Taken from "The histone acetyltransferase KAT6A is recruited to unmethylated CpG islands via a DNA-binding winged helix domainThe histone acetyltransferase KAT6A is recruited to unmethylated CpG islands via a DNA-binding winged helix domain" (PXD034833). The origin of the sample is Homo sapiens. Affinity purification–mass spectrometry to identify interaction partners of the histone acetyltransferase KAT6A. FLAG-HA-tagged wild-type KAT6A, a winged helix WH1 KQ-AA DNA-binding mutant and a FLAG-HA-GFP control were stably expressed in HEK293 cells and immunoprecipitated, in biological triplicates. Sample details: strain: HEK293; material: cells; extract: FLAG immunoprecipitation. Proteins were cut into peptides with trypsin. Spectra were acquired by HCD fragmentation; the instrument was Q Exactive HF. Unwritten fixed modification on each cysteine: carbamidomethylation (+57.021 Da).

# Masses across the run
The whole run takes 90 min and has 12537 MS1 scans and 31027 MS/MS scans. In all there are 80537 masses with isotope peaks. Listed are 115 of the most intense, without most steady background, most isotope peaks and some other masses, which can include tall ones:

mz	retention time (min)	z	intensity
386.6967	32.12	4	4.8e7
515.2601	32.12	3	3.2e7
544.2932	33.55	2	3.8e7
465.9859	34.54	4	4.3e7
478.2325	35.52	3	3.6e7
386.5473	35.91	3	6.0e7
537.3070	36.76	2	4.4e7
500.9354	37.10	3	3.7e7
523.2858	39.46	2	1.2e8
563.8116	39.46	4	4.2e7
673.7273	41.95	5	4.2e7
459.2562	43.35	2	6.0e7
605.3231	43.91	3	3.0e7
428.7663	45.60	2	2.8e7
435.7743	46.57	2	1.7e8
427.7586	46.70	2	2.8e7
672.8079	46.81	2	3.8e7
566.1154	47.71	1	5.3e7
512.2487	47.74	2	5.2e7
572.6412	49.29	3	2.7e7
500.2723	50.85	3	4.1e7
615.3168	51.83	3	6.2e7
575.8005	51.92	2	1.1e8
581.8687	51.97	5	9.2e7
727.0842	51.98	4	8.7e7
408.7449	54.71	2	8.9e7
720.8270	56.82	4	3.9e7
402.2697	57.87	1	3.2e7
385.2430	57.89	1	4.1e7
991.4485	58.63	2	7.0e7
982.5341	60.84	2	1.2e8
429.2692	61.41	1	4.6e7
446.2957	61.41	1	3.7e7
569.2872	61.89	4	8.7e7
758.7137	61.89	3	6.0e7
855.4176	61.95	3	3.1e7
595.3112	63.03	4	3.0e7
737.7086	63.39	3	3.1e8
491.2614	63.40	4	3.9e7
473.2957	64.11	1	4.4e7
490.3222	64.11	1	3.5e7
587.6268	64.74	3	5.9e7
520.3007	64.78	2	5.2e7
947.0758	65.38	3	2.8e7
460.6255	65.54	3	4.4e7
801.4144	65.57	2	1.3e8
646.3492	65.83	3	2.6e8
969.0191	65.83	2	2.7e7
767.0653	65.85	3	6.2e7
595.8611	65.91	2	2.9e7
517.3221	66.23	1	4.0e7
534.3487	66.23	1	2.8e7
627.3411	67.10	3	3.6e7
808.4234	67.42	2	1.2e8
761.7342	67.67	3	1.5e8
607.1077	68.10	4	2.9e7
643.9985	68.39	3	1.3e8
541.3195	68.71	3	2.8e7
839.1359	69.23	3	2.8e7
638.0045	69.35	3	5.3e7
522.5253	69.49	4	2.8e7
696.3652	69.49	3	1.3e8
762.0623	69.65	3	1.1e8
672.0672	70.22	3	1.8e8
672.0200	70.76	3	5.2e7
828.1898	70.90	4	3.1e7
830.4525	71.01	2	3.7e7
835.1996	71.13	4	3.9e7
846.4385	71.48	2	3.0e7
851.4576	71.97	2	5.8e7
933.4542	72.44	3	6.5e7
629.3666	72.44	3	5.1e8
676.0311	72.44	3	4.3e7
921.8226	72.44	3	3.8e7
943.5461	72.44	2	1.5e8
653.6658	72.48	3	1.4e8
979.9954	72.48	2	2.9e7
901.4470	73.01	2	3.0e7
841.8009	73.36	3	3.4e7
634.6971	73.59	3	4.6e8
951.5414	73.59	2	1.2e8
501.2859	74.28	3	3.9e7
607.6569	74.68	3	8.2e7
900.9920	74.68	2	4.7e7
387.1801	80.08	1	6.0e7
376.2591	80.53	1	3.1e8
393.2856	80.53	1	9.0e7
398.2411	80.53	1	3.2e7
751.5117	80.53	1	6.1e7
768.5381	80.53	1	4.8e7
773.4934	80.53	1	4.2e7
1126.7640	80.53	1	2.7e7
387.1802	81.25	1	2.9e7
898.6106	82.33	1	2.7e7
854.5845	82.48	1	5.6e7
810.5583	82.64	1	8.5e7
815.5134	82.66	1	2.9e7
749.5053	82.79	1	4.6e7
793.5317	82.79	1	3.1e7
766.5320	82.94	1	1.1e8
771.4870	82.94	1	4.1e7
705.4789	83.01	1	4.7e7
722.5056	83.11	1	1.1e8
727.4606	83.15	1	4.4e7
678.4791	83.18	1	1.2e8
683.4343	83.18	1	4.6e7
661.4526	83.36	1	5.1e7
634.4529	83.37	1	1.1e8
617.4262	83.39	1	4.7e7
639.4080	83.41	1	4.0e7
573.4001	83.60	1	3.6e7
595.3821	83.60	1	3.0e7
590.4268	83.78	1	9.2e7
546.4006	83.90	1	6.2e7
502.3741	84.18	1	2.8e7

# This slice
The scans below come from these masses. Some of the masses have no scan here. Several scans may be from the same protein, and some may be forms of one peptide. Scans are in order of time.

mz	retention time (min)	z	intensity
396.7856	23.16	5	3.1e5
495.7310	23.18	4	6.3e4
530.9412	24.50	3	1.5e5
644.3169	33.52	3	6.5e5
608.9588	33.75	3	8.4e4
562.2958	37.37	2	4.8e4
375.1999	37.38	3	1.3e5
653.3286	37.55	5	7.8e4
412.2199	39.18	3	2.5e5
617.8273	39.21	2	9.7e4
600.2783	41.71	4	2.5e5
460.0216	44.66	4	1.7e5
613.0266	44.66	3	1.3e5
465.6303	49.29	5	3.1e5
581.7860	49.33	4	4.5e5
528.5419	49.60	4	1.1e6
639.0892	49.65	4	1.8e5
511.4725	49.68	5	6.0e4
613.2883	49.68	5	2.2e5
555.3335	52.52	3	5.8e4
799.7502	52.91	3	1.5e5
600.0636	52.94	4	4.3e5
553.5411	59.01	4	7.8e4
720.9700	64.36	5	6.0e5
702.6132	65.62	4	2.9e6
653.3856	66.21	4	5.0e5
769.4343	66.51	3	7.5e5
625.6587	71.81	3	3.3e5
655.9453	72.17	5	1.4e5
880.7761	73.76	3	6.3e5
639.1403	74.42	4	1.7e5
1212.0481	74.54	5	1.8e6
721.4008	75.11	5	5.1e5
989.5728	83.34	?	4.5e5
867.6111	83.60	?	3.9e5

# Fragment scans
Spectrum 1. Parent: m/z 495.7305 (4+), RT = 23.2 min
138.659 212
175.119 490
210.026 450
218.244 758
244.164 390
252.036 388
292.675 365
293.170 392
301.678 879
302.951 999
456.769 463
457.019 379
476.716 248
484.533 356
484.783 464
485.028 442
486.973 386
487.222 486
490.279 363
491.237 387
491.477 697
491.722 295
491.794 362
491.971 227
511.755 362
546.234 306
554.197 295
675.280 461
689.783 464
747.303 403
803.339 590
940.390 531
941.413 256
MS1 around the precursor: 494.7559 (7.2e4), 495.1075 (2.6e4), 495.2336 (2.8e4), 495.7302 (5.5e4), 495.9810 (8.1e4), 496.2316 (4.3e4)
Candidates:
#1 RMEEEQHHWDDRRR, 0.99
Source protein: Zinc finger RNA-binding protein (ZFR, Q96KR1)
Peak assignments:
138.659 212 n/a
175.119 490 y1
210.026 450 n/a
218.244 758 n/a
244.164 390 y3²⁺
252.036 388 n/a
292.675 365 y4-H2O²⁺
293.170 392 y4-NH3²⁺
301.678 879 y4²⁺
302.951 999 n/a
456.769 463 n/a
457.019 379 n/a
476.716 248 n/a
484.533 356 n/a
484.783 464 n/a
485.028 442 n/a
486.973 386 n/a
487.222 486 n/a
490.279 363 n/a
491.237 387 n/a
491.477 697 precursor-NH3⁴⁺
491.722 295 n/a
491.794 362 n/a
491.971 227 n/a
511.755 362 y7-H2O²⁺
546.234 306 b4
554.197 295 internal-HWDD
675.280 461 b5
689.783 464 b10²⁺
747.303 403 b11²⁺
803.339 590 b6
940.390 531 b7
941.413 256 n/a

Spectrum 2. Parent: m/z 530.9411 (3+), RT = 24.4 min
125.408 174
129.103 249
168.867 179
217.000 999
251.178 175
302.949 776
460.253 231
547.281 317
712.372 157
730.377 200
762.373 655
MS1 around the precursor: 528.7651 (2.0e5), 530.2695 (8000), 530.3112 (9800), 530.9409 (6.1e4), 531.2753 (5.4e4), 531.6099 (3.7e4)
Candidates:
#1 SSTKQPTVGGTSSTPR, 0.90
Source protein: AT-rich interactive domain-containing protein 2 (ARID2, Q68CP9)
Peak assignments:
125.408 174 n/a
129.103 249 n/a
168.867 179 n/a
217.000 999 n/a
251.178 175 n/a
302.949 776 n/a
460.253 231 y4
547.281 317 y5
712.372 157 b7-H2O
730.377 200 b7
762.373 655 y8

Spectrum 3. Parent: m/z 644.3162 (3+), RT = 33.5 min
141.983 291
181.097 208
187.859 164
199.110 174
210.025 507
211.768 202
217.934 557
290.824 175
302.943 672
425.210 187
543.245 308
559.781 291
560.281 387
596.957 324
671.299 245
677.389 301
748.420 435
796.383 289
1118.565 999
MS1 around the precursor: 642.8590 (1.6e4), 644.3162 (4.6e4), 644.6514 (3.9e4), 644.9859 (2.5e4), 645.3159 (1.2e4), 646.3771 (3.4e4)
Candidates:
#1 AAPTAASDQPDSAATTEKAK, 0.60
Source protein: Partner of Y14 and mago (PYM1, Q9BRP8), if the peptide is right
Peak assignments:
141.983 291 n/a
181.097 208 n/a
187.859 164 n/a
199.110 174 n/a
210.025 507 n/a
211.768 202 n/a
217.934 557 n/a
290.824 175 n/a
302.943 672 n/a
425.210 187 n/a
543.245 308 internal-PTAASD
559.781 291 y11²⁺
560.281 387 y11²⁺ iso1
596.957 324 y18³⁺
671.299 245 n/a
677.389 301 y6
748.420 435 y7
796.383 289 n/a
1118.565 999 y11

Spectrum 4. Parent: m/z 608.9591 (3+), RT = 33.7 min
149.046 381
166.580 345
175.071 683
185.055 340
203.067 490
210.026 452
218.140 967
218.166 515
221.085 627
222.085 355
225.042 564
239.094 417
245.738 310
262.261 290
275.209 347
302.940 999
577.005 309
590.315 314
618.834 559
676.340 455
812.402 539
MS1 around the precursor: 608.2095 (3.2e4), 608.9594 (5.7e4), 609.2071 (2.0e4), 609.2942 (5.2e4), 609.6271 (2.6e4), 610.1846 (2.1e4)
Candidates:
#1 DSDGVDGFEAEGKKDKK, 0.90
Source protein: Zinc finger RNA-binding protein (ZFR, Q96KR1)
Peak assignments:
149.046 381 n/a
166.580 345 n/a
175.071 683 a2
185.055 340 b2-H2O
203.067 490 b2
210.026 452 n/a
218.140 967 n/a
218.166 515 n/a
221.085 627 n/a
222.085 355 n/a
225.042 564 n/a
239.094 417 n/a
245.738 310 n/a
262.261 290 n/a
275.209 347 y2
302.940 999 n/a
577.005 309 n/a
590.315 314 y10²⁺
618.834 559 y11²⁺
676.340 455 y12²⁺
812.402 539 n/a

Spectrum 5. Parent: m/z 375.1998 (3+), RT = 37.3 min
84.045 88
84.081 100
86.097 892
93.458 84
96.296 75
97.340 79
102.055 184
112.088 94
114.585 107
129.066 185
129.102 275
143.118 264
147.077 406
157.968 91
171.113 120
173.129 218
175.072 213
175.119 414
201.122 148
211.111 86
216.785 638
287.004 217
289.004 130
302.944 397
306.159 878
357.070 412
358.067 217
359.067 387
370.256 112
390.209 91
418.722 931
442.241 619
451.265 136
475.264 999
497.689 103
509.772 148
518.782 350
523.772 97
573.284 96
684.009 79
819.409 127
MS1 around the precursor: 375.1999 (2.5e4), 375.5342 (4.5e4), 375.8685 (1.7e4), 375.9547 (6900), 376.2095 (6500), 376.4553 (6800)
Candidates:
#1 SSLGGRDLYR, 0.99
Source protein: DBIRD complex subunit ZNF326 (ZNF326, Q5BKZ1)
Peak assignments:
84.045 88 n/a
84.081 100 n/a
86.097 892 imm. L/I
93.458 84 n/a
96.296 75 n/a
97.340 79 n/a
102.055 184 n/a
112.088 94 imm. R-NH3
114.585 107 n/a
129.066 185 n/a
129.102 275 n/a
143.118 264 internal-LG-CO
147.077 406 a2
157.968 91 n/a
171.113 120 internal-LG
173.129 218 internal-SL-CO
175.072 213 b2
175.119 414 y1
201.122 148 internal-SL
211.111 86 n/a
216.785 638 n/a
287.004 217 n/a
289.004 130 n/a
302.944 397 n/a
306.159 878 n/a
357.070 412 n/a
358.067 217 n/a
359.067 387 n/a
370.256 112 n/a
390.209 91 y6²⁺
418.722 931 y7²⁺
442.241 619 internal-GRDL
451.265 136 y3
475.264 999 y8²⁺
497.689 103 n/a
509.772 148 y9-H2O²⁺
518.782 350 y9²⁺
523.772 97 n/a
573.284 96 n/a
684.009 79 n/a
819.409 127 y7-NH3

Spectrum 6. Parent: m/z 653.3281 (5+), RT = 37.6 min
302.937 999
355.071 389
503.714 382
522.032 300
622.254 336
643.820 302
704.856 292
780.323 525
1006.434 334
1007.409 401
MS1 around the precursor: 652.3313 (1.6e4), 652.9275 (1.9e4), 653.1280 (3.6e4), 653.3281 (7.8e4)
Candidates:
#1 VDIHRKENSGAAEKPVTIHATPEGTSEACR with an M+2 precursor, 0.55
Source protein: Insulin-like growth factor 2 mRNA-binding protein 2 (IGF2BP2, Q9Y6M1), if the peptide is right
Peak assignments:
302.937 999 n/a
355.071 389 n/a
503.714 382 y9²⁺
522.032 300 n/a
622.254 336 y5
643.820 302 n/a
704.856 292 n/a
780.323 525 y7
1006.434 334 y9
1007.409 401 n/a

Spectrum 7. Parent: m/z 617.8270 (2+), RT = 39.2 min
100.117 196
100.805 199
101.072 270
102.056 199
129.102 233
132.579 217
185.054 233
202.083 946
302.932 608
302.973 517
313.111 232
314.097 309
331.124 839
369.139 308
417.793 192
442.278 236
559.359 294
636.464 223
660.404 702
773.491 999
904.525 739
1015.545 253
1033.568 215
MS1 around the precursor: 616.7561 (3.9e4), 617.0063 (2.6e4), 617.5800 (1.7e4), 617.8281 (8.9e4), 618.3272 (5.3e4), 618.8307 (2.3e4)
Candidates:
#1 SNEMITNLGKK, 0.99
Source protein: tRNA (guanine(27)-N(2))-dimethyltransferase (TRMT1L, Q7Z2T5)
Peak assignments:
100.117 196 n/a
100.805 199 n/a
101.072 270 n/a
102.056 199 imm. E
129.102 233 y1-H2O
132.579 217 n/a
185.054 233 b2-NH3
202.083 946 b2
302.932 608 n/a
302.973 517 n/a
313.111 232 b3-H2O
314.097 309 b3-NH3
331.124 839 b3
369.139 308 n/a
417.793 192 n/a
442.278 236 n/a
559.359 294 y5
636.464 223 n/a
660.404 702 y6
773.491 999 y7
904.525 739 y8
1015.545 253 y9-H2O
1033.568 215 y9

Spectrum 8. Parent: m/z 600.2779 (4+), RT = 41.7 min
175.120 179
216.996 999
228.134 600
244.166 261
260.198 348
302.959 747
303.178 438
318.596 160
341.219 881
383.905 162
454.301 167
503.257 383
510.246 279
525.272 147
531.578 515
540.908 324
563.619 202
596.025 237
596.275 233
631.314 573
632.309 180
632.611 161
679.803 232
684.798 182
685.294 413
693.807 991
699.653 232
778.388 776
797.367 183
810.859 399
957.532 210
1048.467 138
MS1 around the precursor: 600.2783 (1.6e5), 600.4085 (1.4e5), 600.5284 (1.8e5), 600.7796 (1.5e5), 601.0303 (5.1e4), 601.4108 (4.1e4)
Candidates:
#1 RPDEGWEARDSSPHFQAEQR, 0.90
Source protein: SUN domain-containing protein 2 (SUN2, Q9UH99)
Peak assignments:
175.120 179 y1
216.996 999 n/a
228.134 600 n/a
244.166 261 n/a
260.198 348 n/a
302.959 747 n/a
303.178 438 y2
318.596 160 n/a
341.219 881 n/a
383.905 162 n/a
454.301 167 n/a
503.257 383 y4
510.246 279 y13³⁺
525.272 147 n/a
531.578 515 n/a
540.908 324 b14³⁺
563.619 202 n/a
596.025 237 precursor-NH3⁴⁺
596.275 233 precursor-NH3⁴⁺ iso1
631.314 573 y5
632.309 180 n/a
632.611 161 b16³⁺
679.803 232 n/a
684.798 182 b12-H2O²⁺
685.294 413 b12-NH3²⁺
693.807 991 b12²⁺
699.653 232 n/a
778.388 776 y6
797.367 183 n/a
810.859 399 b14²⁺
957.532 210 n/a
1048.467 138 b18²⁺

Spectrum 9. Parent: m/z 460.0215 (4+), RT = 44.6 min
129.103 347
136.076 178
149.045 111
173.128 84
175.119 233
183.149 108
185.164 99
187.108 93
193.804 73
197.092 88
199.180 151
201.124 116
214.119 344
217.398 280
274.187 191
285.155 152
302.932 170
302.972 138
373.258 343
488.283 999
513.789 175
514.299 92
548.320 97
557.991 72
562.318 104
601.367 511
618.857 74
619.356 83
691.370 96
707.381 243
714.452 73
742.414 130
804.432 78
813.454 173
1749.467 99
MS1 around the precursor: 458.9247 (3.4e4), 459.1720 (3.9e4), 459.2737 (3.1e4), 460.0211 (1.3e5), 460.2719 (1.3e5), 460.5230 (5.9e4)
Candidates:
#1 VNAAKNKTGAAPIIDVVR, 0.99
Source protein: Large ribosomal subunit protein uL15 (RPL27A, P46776)
Peak assignments:
129.103 347 n/a
136.076 178 n/a
149.045 111 n/a
173.128 84 n/a
175.119 233 y1
183.149 108 n/a
185.164 99 n/a
187.108 93 n/a
193.804 73 n/a
197.092 88 b2-NH3
199.180 151 n/a
201.124 116 n/a
214.119 344 b2
217.398 280 n/a
274.187 191 y2
285.155 152 b3
302.932 170 n/a
302.972 138 n/a
373.258 343 y3
488.283 999 y4
513.789 175 b11²⁺
514.299 92 n/a
548.320 97 n/a
557.991 72 n/a
562.318 104 b12²⁺
601.367 511 y5
618.857 74 b13²⁺
619.356 83 b13²⁺ iso1
691.370 96 n/a
707.381 243 n/a
714.452 73 y6
742.414 130 n/a
804.432 78 n/a
813.454 173 n/a
1749.467 99 n/a

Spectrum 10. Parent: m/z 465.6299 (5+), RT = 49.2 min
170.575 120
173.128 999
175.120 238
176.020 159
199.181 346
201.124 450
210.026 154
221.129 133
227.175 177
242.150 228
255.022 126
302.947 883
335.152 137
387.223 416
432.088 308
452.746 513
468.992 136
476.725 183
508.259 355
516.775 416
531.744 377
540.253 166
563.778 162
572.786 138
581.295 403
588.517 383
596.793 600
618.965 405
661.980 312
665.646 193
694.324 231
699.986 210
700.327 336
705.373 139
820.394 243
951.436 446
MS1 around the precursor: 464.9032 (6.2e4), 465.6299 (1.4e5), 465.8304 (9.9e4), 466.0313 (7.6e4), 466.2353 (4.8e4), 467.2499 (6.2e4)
Candidates:
#1 ILNEMRDQYEQMAEKNRR, 0.90
Source protein: Keratin, type I cytoskeletal 16 (KRT16, P08779) (or a close relative), a common contaminant
Peak assignments:
170.575 120 n/a
173.128 999 n/a
175.120 238 y1
176.020 159 n/a
199.181 346 a2
201.124 450 n/a
210.026 154 n/a
221.129 133 n/a
227.175 177 b2
242.150 228 n/a
255.022 126 n/a
302.947 883 n/a
335.152 137 n/a
387.223 416 y6²⁺
432.088 308 n/a
452.746 513 y7²⁺
468.992 136 n/a
476.725 183 n/a
508.259 355 y8-NH3²⁺
516.775 416 y8²⁺
531.744 377 n/a
540.253 166 n/a
563.778 162 n/a
572.786 138 y9-NH3²⁺
581.295 403 y9²⁺
588.517 383 n/a
596.793 600 n/a
618.965 405 y14³⁺
661.980 312 y15³⁺
665.646 193 n/a
694.324 231 n/a
699.986 210 y16³⁺
700.327 336 n/a
705.373 139 n/a
820.394 243 n/a
951.436 446 n/a

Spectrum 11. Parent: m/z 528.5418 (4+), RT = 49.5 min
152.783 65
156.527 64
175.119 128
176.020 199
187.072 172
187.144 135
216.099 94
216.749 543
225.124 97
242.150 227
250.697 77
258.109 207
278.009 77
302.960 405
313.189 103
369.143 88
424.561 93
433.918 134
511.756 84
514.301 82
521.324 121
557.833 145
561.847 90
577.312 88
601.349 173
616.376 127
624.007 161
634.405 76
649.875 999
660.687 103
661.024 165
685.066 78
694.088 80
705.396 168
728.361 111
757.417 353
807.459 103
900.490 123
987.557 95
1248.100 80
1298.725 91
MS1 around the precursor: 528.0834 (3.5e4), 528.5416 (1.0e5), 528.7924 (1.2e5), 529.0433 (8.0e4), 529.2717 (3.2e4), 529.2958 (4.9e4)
Candidates:
#1 IQAGEVSQPSKEQLEKLAR, 0.90
Source protein: Partner of Y14 and mago (PYM1, Q9BRP8)
Peak assignments:
152.783 65 n/a
156.527 64 n/a
175.119 128 y1
176.020 199 n/a
187.072 172 internal-GE
187.144 135 n/a
216.099 94 internal-SQ
216.749 543 n/a
225.124 97 b2-NH3
242.150 227 b2
250.697 77 n/a
258.109 207 internal-EQ
278.009 77 n/a
302.960 405 n/a
313.189 103 b3
369.143 88 n/a
424.561 93 n/a
433.918 134 n/a
511.756 84 n/a
514.301 82 n/a
521.324 121 n/a
557.833 145 y9²⁺
561.847 90 n/a
577.312 88 n/a
601.349 173 y10²⁺
616.376 127 y5
624.007 161 y17³⁺
634.405 76 n/a
649.875 999 y11²⁺
660.687 103 n/a
661.024 165 n/a
685.066 78 n/a
694.088 80 n/a
705.396 168 y12-NH3²⁺
728.361 111 n/a
757.417 353 y13²⁺
807.459 103 n/a
900.490 123 n/a
987.557 95 n/a
1248.100 80 n/a
1298.725 91 n/a

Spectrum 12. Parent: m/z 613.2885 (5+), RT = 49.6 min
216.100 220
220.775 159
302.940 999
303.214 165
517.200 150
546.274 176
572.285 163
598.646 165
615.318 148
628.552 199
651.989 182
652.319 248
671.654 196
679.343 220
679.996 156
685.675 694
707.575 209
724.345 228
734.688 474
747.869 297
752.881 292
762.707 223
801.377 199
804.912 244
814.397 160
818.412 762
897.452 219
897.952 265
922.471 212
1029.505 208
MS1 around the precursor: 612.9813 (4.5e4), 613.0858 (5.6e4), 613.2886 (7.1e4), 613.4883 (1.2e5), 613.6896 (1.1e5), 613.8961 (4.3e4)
Candidates: no peptide assigned

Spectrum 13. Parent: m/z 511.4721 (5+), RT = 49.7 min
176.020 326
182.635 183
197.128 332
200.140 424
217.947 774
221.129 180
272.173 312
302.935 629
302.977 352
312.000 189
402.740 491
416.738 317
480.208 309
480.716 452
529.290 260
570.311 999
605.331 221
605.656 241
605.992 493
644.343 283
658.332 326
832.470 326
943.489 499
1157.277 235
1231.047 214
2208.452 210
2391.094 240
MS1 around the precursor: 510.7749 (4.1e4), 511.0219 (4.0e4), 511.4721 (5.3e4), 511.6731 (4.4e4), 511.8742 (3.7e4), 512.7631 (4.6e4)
Candidates:
#1 RVKEGYVPQEEVPVYENKYVK, 0.90
Source protein: Partner of Y14 and mago (PYM1, Q9BRP8)
Peak assignments:
176.020 326 n/a
182.635 183 n/a
197.128 332 n/a
200.140 424 n/a
217.947 774 n/a
221.129 180 n/a
272.173 312 n/a
302.935 629 n/a
302.977 352 n/a
312.000 189 n/a
402.740 491 n/a
416.738 317 b7²⁺
480.208 309 n/a
480.716 452 n/a
529.290 260 b9²⁺
570.311 999 y9²⁺
605.331 221 n/a
605.656 241 n/a
605.992 493 n/a
644.343 283 n/a
658.332 326 b11²⁺
832.470 326 b7
943.489 499 y7
1157.277 235 n/a
1231.047 214 n/a
2208.452 210 n/a
2391.094 240 n/a

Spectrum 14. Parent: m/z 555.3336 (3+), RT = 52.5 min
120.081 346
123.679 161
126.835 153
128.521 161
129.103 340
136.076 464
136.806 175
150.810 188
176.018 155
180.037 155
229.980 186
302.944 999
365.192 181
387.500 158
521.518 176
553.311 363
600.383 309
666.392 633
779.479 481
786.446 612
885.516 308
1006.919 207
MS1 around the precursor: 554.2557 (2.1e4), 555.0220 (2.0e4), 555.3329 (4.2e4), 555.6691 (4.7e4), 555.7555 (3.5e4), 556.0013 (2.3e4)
Candidates:
#1 RGEPLILVGEPSIKR, 0.90
Source protein: Breast cancer type 2 susceptibility protein (BRCA2, P51587)
Peak assignments:
120.081 346 n/a
123.679 161 n/a
126.835 153 n/a
128.521 161 n/a
129.103 340 n/a
136.076 464 n/a
136.806 175 n/a
150.810 188 n/a
176.018 155 n/a
180.037 155 n/a
229.980 186 n/a
302.944 999 n/a
365.192 181 n/a
387.500 158 n/a
521.518 176 n/a
553.311 363 b5
600.383 309 y5
666.392 633 b6
779.479 481 b7
786.446 612 y7
885.516 308 y8
1006.919 207 n/a

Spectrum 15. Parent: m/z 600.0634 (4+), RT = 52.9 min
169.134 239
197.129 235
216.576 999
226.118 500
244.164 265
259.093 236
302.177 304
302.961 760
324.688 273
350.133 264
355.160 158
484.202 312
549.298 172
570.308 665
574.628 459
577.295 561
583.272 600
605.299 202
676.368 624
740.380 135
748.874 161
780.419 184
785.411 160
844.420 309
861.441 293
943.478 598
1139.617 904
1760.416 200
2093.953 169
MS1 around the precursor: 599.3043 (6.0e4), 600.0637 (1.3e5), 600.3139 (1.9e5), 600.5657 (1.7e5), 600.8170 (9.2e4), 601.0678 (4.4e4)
Relative to scan 13, the neutral mass is about 156.10 Da lighter. The peaks in common include that scan's y7 and y9²⁺. Shifted by that mass: scan 13's b7 to 676.37 (b6 here).
Candidates:
#1 VKEGYVPQEEVPVYENKYVK, 0.90
Source protein: Partner of Y14 and mago (PYM1, Q9BRP8)
Peak assignments:
169.134 239 internal-VP-CO
197.129 235 internal-VP
216.576 999 n/a
226.118 500 internal-PQ
244.164 265 n/a
259.093 236 internal-EE
302.177 304 n/a
302.961 760 n/a
324.688 273 n/a
350.133 264 internal-EGY
355.160 158 internal-PQE
484.202 312 internal-PQEE
549.298 172 a5
570.308 665 y9²⁺
574.628 459 y14³⁺
577.295 561 b5
583.272 600 internal-PQEEV
605.299 202 n/a
676.368 624 b6
740.380 135 y12-NH3²⁺
748.874 161 y12²⁺
780.419 184 y6
785.411 160 n/a
844.420 309 n/a
861.441 293 y14²⁺
943.478 598 y7
1139.617 904 y9
1760.416 200 n/a
2093.953 169 n/a

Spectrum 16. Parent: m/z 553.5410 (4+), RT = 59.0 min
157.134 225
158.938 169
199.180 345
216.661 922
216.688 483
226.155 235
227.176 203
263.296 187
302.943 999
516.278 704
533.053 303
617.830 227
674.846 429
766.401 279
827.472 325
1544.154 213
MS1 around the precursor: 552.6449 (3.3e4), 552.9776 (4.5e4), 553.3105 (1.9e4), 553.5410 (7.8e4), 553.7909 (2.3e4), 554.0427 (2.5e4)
Candidates:
#1 IIDKNGIHDLDNISFPKQGS, 0.60
Source protein: Proteasome subunit beta type-2 (PSMB2, P49721), if the peptide is right
Peak assignments:
157.134 225 n/a
158.938 169 n/a
199.180 345 a2
216.661 922 n/a
216.688 483 n/a
226.155 235 n/a
227.176 203 b2
263.296 187 n/a
302.943 999 n/a
516.278 704 y5
533.053 303 n/a
617.830 227 b11²⁺
674.846 429 b12²⁺
766.401 279 b14-NH3²⁺
827.472 325 n/a
1544.154 213 n/a

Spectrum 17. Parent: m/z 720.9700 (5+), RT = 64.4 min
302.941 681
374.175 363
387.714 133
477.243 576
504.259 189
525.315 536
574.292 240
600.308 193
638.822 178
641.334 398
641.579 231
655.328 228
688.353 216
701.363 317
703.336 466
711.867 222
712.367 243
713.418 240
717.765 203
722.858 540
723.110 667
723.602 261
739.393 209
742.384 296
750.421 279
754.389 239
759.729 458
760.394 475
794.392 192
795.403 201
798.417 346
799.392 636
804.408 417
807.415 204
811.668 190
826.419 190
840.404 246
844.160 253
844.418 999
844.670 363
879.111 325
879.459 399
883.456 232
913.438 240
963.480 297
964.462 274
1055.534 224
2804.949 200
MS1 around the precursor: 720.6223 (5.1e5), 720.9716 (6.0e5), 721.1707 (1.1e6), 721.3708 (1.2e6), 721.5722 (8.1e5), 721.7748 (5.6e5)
Candidates:
#1 VKKELDPDDSHLNLDETTKLLQDLHEAQAER, 0.90
Source protein: Bromodomain-containing protein 9 (BRD9, Q9H8M2)
Peak assignments:
302.941 681 n/a
374.175 363 n/a
387.714 133 n/a
477.243 576 y8²⁺
504.259 189 n/a
525.315 536 n/a
574.292 240 y5
600.308 193 n/a
638.822 178 n/a
641.334 398 n/a
641.579 231 n/a
655.328 228 y11²⁺
688.353 216 n/a
701.363 317 n/a
703.336 466 y6
711.867 222 y12²⁺
712.367 243 y12²⁺ iso1
713.418 240 b6
717.765 203 n/a
722.858 540 n/a
723.110 667 n/a
723.602 261 n/a
739.393 209 n/a
742.384 296 n/a
750.421 279 n/a
754.389 239 n/a
759.729 458 n/a
760.394 475 n/a
794.392 192 b14-NH3²⁺
795.403 201 n/a
798.417 346 n/a
799.392 636 n/a
804.408 417 n/a
807.415 204 n/a
811.668 190 n/a
826.419 190 n/a
840.404 246 y7
844.160 253 n/a
844.418 999 n/a
844.670 363 n/a
879.111 325 n/a
879.459 399 n/a
883.456 232 b23³⁺
913.438 240 n/a
963.480 297 y25³⁺
964.462 274 n/a
1055.534 224 y18²⁺
2804.949 200 n/a

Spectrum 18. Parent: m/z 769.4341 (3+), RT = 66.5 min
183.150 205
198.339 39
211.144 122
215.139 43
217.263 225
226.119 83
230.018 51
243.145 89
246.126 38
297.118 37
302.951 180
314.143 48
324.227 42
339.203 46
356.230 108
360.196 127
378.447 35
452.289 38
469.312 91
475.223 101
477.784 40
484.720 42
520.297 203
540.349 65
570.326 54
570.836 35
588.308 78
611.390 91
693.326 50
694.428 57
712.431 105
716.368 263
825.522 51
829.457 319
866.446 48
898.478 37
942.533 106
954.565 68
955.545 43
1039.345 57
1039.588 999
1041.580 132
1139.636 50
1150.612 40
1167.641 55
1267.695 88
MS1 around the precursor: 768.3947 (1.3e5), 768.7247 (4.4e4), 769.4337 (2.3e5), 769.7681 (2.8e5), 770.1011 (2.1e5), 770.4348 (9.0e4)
Candidates:
#1 NKIIAATIENAQPILQIDNAR, 0.99
Source protein: Keratin, type I cytoskeletal 16 (KRT16, P08779) (or a close relative), a common contaminant
Peak assignments:
183.150 205 internal-PI-CO
198.339 39 n/a
211.144 122 internal-PI
215.139 43 internal-TI
217.263 225 n/a
226.119 83 b2-NH3
230.018 51 n/a
243.145 89 b2
246.126 38 n/a
297.118 37 n/a
302.951 180 n/a
314.143 48 internal-NAQ
324.227 42 internal-PIL
339.203 46 b3-NH3
356.230 108 b3
360.196 127 y3
378.447 35 n/a
452.289 38 b4-NH3
469.312 91 b4
475.223 101 y4
477.784 40 b9²⁺
484.720 42 n/a
520.297 203 y9²⁺
540.349 65 b5
570.326 54 b11²⁺
570.836 35 n/a
588.308 78 y5
611.390 91 b6
693.326 50 n/a
694.428 57 b7-H2O
712.431 105 b7
716.368 263 y6
825.522 51 b8
829.457 319 y7
866.446 48 n/a
898.478 37 n/a
942.533 106 y8
954.565 68 b9
955.545 43 n/a
1039.345 57 n/a
1039.588 999 y9
1041.580 132 n/a
1139.636 50 b11
1150.612 40 y10-NH3
1167.641 55 y10
1267.695 88 b12

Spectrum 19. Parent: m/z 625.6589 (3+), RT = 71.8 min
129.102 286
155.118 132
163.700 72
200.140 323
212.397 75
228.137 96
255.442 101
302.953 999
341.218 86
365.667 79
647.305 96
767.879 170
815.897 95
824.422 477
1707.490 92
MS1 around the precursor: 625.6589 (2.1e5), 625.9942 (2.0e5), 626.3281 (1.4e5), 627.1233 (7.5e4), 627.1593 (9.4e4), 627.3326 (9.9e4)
Candidates:
#1 NLLNEFDRIIENQEK, 0.60
Source protein: Breast cancer type 2 susceptibility protein (BRCA2, P51587), if the peptide is right
Peak assignments:
129.102 286 y1-H2O
155.118 132 n/a
163.700 72 n/a
200.140 323 a2
212.397 75 n/a
228.137 96 b2
255.442 101 n/a
302.953 999 n/a
341.218 86 b3
365.667 79 n/a
647.305 96 y5
767.879 170 y12²⁺
815.897 95 n/a
824.422 477 y13²⁺
1707.490 92 n/a

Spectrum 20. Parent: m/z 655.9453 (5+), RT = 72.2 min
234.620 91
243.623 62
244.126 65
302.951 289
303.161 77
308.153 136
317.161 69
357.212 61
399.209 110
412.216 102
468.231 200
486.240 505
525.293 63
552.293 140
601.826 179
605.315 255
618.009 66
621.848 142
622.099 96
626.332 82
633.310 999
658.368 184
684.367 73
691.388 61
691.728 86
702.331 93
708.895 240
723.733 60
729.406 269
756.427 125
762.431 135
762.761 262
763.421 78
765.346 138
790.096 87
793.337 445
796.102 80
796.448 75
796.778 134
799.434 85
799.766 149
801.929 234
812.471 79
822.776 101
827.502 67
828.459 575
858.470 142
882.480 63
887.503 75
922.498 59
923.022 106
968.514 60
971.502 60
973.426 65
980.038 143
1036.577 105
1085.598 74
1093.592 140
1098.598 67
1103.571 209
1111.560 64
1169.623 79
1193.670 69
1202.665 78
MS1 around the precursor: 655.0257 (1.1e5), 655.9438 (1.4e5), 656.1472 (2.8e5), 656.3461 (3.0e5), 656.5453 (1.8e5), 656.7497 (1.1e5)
Candidates:
#1 RNQSFCPTVNLDKLWTLVSEQTRVNAAK, 0.99
Source protein: Large ribosomal subunit protein uL15 (RPL27A, P46776)
Peak assignments:
234.620 91 b4-H2O²⁺
243.623 62 b4²⁺
244.126 65 n/a
302.951 289 n/a
303.161 77 n/a
308.153 136 b5-H2O²⁺
317.161 69 b5²⁺
357.212 61 internal-LDK
399.209 110 b3
412.216 102 internal-PTVN
468.231 200 b4-H2O
486.240 505 b4
525.293 63 n/a
552.293 140 y10²⁺
601.826 179 y11²⁺
605.315 255 a5
618.009 66 n/a
621.848 142 n/a
622.099 96 n/a
626.332 82 n/a
633.310 999 b5
658.368 184 y12²⁺
684.367 73 n/a
691.388 61 y18³⁺
691.728 86 y18³⁺ iso1
702.331 93 n/a
708.895 240 y13²⁺
723.733 60 n/a
729.406 269 y19³⁺
756.427 125 n/a
762.431 135 y20³⁺
762.761 262 y20³⁺ iso1
763.421 78 n/a
765.346 138 a6
790.096 87 n/a
793.337 445 b6
796.102 80 y21³⁺
796.448 75 n/a
796.778 134 n/a
799.434 85 n/a
799.766 149 n/a
801.929 234 y14²⁺
812.471 79 n/a
822.776 101 n/a
827.502 67 n/a
828.459 575 y22³⁺
858.470 142 y15²⁺
882.480 63 n/a
887.503 75 y8
922.498 59 n/a
923.022 106 n/a
968.514 60 n/a
971.502 60 n/a
973.426 65 b8-H2O
980.038 143 y17²⁺
1036.577 105 y18²⁺
1085.598 74 n/a
1093.592 140 y19²⁺
1098.598 67 n/a
1103.571 209 y10
1111.560 64 n/a
1169.623 79 n/a
1193.670 69 y21²⁺
1202.665 78 y11

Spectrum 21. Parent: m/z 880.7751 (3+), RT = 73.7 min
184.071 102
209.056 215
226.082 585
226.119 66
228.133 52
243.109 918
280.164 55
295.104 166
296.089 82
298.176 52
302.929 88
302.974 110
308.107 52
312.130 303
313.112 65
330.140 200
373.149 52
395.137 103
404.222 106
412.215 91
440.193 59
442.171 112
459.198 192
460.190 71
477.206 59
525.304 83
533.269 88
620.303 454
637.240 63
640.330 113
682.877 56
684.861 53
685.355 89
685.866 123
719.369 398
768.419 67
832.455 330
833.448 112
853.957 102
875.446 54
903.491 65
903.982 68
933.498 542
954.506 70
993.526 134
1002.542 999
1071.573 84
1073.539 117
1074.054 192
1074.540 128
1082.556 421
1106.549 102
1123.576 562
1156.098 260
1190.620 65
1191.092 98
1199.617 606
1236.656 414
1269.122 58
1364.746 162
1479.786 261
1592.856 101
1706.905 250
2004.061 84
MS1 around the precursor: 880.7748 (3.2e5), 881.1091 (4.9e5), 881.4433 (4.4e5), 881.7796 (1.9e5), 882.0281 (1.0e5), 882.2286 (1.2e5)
Candidates:
#1 NQSFCPTVNLDKLW(+3.99)TLVSEQTR, 0.90
Source protein: Large ribosomal subunit protein uL15 (RPL27A, P46776)
Peak assignments:
184.071 102 n/a
209.056 215 n/a
226.082 585 b2-NH3
226.119 66 n/a
228.133 52 internal-NL
243.109 918 b2
280.164 55 internal-PTV-H2O
295.104 166 n/a
296.089 82 n/a
298.176 52 internal-PTV
302.929 88 n/a
302.974 110 n/a
308.107 52 internal-FC
312.130 303 b3-H2O
313.112 65 b3-NH3
330.140 200 b3
373.149 52 n/a
395.137 103 internal-SFC
404.222 106 y3
412.215 91 n/a
440.193 59 n/a
442.171 112 n/a
459.198 192 b4-H2O
460.190 71 b4-NH3
477.206 59 b4
525.304 83 internal-PTVNL
533.269 88 y4
620.303 454 y5
637.240 63 b5
640.330 113 internal-PTVNLD
682.877 56 y11²⁺
684.861 53 n/a
685.355 89 n/a
685.866 123 n/a
719.369 398 y6
768.419 67 n/a
832.455 330 y7
833.448 112 n/a
853.957 102 y14²⁺
875.446 54 n/a
903.491 65 y15²⁺
903.982 68 n/a
933.498 542 y8
954.506 70 n/a
993.526 134 y17-H2O²⁺
1002.542 999 y17²⁺
1071.573 84 n/a
1073.539 117 y18-H2O²⁺
1074.054 192 y18-NH3²⁺
1074.540 128 n/a
1082.556 421 y18²⁺
1106.549 102 y9-NH3
1123.576 562 y9
1156.098 260 y19²⁺
1190.620 65 n/a
1191.092 98 y20-NH3²⁺
1199.617 606 y20²⁺
1236.656 414 y10
1269.122 58 n/a
1364.746 162 y11
1479.786 261 y12
1592.856 101 y13
1706.905 250 y14
2004.061 84 y17

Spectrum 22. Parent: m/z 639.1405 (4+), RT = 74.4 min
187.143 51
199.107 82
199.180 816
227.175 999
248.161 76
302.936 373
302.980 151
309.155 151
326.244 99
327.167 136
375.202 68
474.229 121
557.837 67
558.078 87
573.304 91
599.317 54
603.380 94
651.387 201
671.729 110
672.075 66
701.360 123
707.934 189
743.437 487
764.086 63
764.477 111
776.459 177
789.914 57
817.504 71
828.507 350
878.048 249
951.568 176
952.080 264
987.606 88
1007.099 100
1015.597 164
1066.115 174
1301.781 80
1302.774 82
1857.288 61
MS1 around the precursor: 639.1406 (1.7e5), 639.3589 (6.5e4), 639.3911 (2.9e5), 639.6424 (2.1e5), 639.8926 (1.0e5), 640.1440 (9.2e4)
Candidates:
#1 ILVPTQFVGAIIGKEGLTIKNITK, 0.99
Source protein: Insulin-like growth factor 2 mRNA-binding protein 2 (IGF2BP2, Q9Y6M1)
Peak assignments:
187.143 51 n/a
199.107 82 internal-PT
199.180 816 a2
227.175 999 b2
248.161 76 y2
302.936 373 n/a
302.980 151 n/a
309.155 151 internal-PTQ-H2O
326.244 99 b3
327.167 136 internal-PTQ
375.202 68 internal-QFV
474.229 121 n/a
557.837 67 n/a
558.078 87 n/a
573.304 91 internal-PTQFV
599.317 54 n/a
603.380 94 y5
651.387 201 y12²⁺
671.729 110 n/a
672.075 66 n/a
701.360 123 n/a
707.934 189 y13²⁺
743.437 487 y21³⁺
764.086 63 n/a
764.477 111 y14²⁺
776.459 177 y22³⁺
789.914 57 n/a
817.504 71 y7
828.507 350 y16²⁺
878.048 249 y17²⁺
951.568 176 y18²⁺
952.080 264 n/a
987.606 88 y9
1007.099 100 y19-NH3²⁺
1015.597 164 y19²⁺
1066.115 174 y20²⁺
1301.781 80 y12
1302.774 82 y12 iso1
1857.288 61 n/a

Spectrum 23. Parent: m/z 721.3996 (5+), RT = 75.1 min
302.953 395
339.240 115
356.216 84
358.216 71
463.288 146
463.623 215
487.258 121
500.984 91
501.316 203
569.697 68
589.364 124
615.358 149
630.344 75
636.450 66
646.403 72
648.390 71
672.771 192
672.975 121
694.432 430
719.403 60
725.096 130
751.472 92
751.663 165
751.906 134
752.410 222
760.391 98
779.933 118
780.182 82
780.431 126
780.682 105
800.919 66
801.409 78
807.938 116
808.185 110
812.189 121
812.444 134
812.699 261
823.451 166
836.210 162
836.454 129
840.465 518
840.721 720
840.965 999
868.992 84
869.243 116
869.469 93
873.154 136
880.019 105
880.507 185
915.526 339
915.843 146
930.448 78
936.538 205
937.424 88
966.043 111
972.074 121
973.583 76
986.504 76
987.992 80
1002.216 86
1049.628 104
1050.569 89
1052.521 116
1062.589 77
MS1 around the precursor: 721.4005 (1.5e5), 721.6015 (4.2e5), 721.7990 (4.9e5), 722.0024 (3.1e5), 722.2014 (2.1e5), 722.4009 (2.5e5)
Candidates:
#1 MILEIMQKEADETKLAEEIPLKILAHNGLVGR, 0.90
Source protein: Insulin-like growth factor 2 mRNA-binding protein 2 (IGF2BP2, Q9Y6M1)
Peak assignments:
302.953 395 n/a
339.240 115 internal-PLK
356.216 84 internal-ILE
358.216 71 b3
463.288 146 y13³⁺
463.623 215 y13³⁺ iso1
487.258 121 b4
500.984 91 y14³⁺
501.316 203 y5
569.697 68 n/a
589.364 124 y11²⁺
615.358 149 y6
630.344 75 n/a
636.450 66 n/a
646.403 72 n/a
648.390 71 y18³⁺
672.771 192 n/a
672.975 121 n/a
694.432 430 y13²⁺
719.403 60 n/a
725.096 130 n/a
751.472 92 n/a
751.663 165 n/a
751.906 134 n/a
752.410 222 y7
760.391 98 n/a
779.933 118 n/a
780.182 82 n/a
780.431 126 n/a
780.682 105 n/a
800.919 66 n/a
801.409 78 n/a
807.938 116 n/a
808.185 110 n/a
812.189 121 n/a
812.444 134 n/a
812.699 261 n/a
823.451 166 y8
836.210 162 n/a
836.454 129 n/a
840.465 518 n/a
840.721 720 n/a
840.965 999 n/a
868.992 84 n/a
869.243 116 n/a
869.469 93 n/a
873.154 136 n/a
880.019 105 y16²⁺
880.507 185 n/a
915.526 339 y17²⁺
915.843 146 n/a
930.448 78 n/a
936.538 205 y9
937.424 88 n/a
966.043 111 n/a
972.074 121 y18²⁺
973.583 76 n/a
986.504 76 n/a
987.992 80 n/a
1002.216 86 n/a
1049.628 104 y10
1050.569 89 n/a
1052.521 116 n/a
1062.589 77 n/a

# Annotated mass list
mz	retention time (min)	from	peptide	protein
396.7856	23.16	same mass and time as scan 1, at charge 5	RMEEEQHHWDDRRR	ZFR
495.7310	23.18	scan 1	RMEEEQHHWDDRRR	ZFR
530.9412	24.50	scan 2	SSTKQPTVGGTSSTPR	ARID2
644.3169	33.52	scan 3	AAPTAASDQPDSAATTEKAK (uncertain)	PYM1, if the peptide is right
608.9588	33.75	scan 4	DSDGVDGFEAEGKKDKK	ZFR
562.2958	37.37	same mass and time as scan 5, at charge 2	SSLGGRDLYR	ZNF326
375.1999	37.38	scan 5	SSLGGRDLYR	ZNF326
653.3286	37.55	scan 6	VDIHRKENSGAAEKPVTIHATPEGTSEACR with an M+2 precursor (uncertain)	IGF2BP2, if the peptide is right
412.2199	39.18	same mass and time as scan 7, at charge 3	SNEMITNLGKK	TRMT1L
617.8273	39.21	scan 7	SNEMITNLGKK	TRMT1L
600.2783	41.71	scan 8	RPDEGWEARDSSPHFQAEQR	SUN2
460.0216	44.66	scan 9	VNAAKNKTGAAPIIDVVR	RPL27A
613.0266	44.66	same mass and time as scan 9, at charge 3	VNAAKNKTGAAPIIDVVR	RPL27A
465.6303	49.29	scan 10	ILNEMRDQYEQMAEKNRR	KRT16 (or a close relative), a contaminant
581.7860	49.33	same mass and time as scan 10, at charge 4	ILNEMRDQYEQMAEKNRR	KRT16 (or a close relative), a contaminant
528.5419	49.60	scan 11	IQAGEVSQPSKEQLEKLAR	PYM1
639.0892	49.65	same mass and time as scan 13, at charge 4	RVKEGYVPQEEVPVYENKYVK	PYM1
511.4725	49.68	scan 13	RVKEGYVPQEEVPVYENKYVK	PYM1
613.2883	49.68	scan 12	unknown	-
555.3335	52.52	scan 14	RGEPLILVGEPSIKR	BRCA2
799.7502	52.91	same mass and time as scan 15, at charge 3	VKEGYVPQEEVPVYENKYVK	PYM1
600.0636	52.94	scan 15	VKEGYVPQEEVPVYENKYVK	PYM1
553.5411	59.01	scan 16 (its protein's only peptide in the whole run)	IIDKNGIHDLDNISFPKQGS (uncertain)	PSMB2, if the peptide is right (rests on one peptide)
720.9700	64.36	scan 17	VKKELDPDDSHLNLDETTKLLQDLHEAQAER	BRD9
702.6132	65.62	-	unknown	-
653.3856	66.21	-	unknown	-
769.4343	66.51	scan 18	NKIIAATIENAQPILQIDNAR	KRT16 (or a close relative), a contaminant
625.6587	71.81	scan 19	NLLNEFDRIIENQEK (uncertain)	BRCA2, if the peptide is right
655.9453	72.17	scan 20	RNQSFCPTVNLDKLWTLVSEQTRVNAAK	RPL27A
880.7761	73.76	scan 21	NQSFCPTVNLDKLW(+3.99)TLVSEQTR	RPL27A
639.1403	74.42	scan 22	ILVPTQFVGAIIGKEGLTIKNITK	IGF2BP2
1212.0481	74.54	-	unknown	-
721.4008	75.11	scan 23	MILEIMQKEADETKLAEEIPLKILAHNGLVGR	IGF2BP2
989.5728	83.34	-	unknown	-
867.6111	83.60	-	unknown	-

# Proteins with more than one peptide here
- Scans 1 and 4: 2 peptides of Zinc finger RNA-binding protein (ZFR, Q96KR1). These scans cover residues 670-683 and 1053-1069 of its 1074 residues.
- Scans 9, 20 and 21: 3 peptides of Large ribosomal subunit protein uL15 (RPL27A, P46776). These scans cover residues 65-105 of its 148 residues.
- Scans 10 and 18: 2 peptides of Keratin, type I cytoskeletal 16 (KRT16, P08779), a common contaminant. These scans cover residues 176-196 and 285-302 of its 473 residues.
- Scans 11, 13 and 15: 3 peptides of Partner of Y14 and mago (PYM1, Q9BRP8). These scans cover residues 31-51 and 171-189 of its 204 residues. Scan 3 may belong here too.
- Scans 22 and 23: 2 peptides of Insulin-like growth factor 2 mRNA-binding protein 2 (IGF2BP2, Q9Y6M1). These scans cover residues 198-221 and 257-288 of its 599 residues. Scan 6 may belong here too.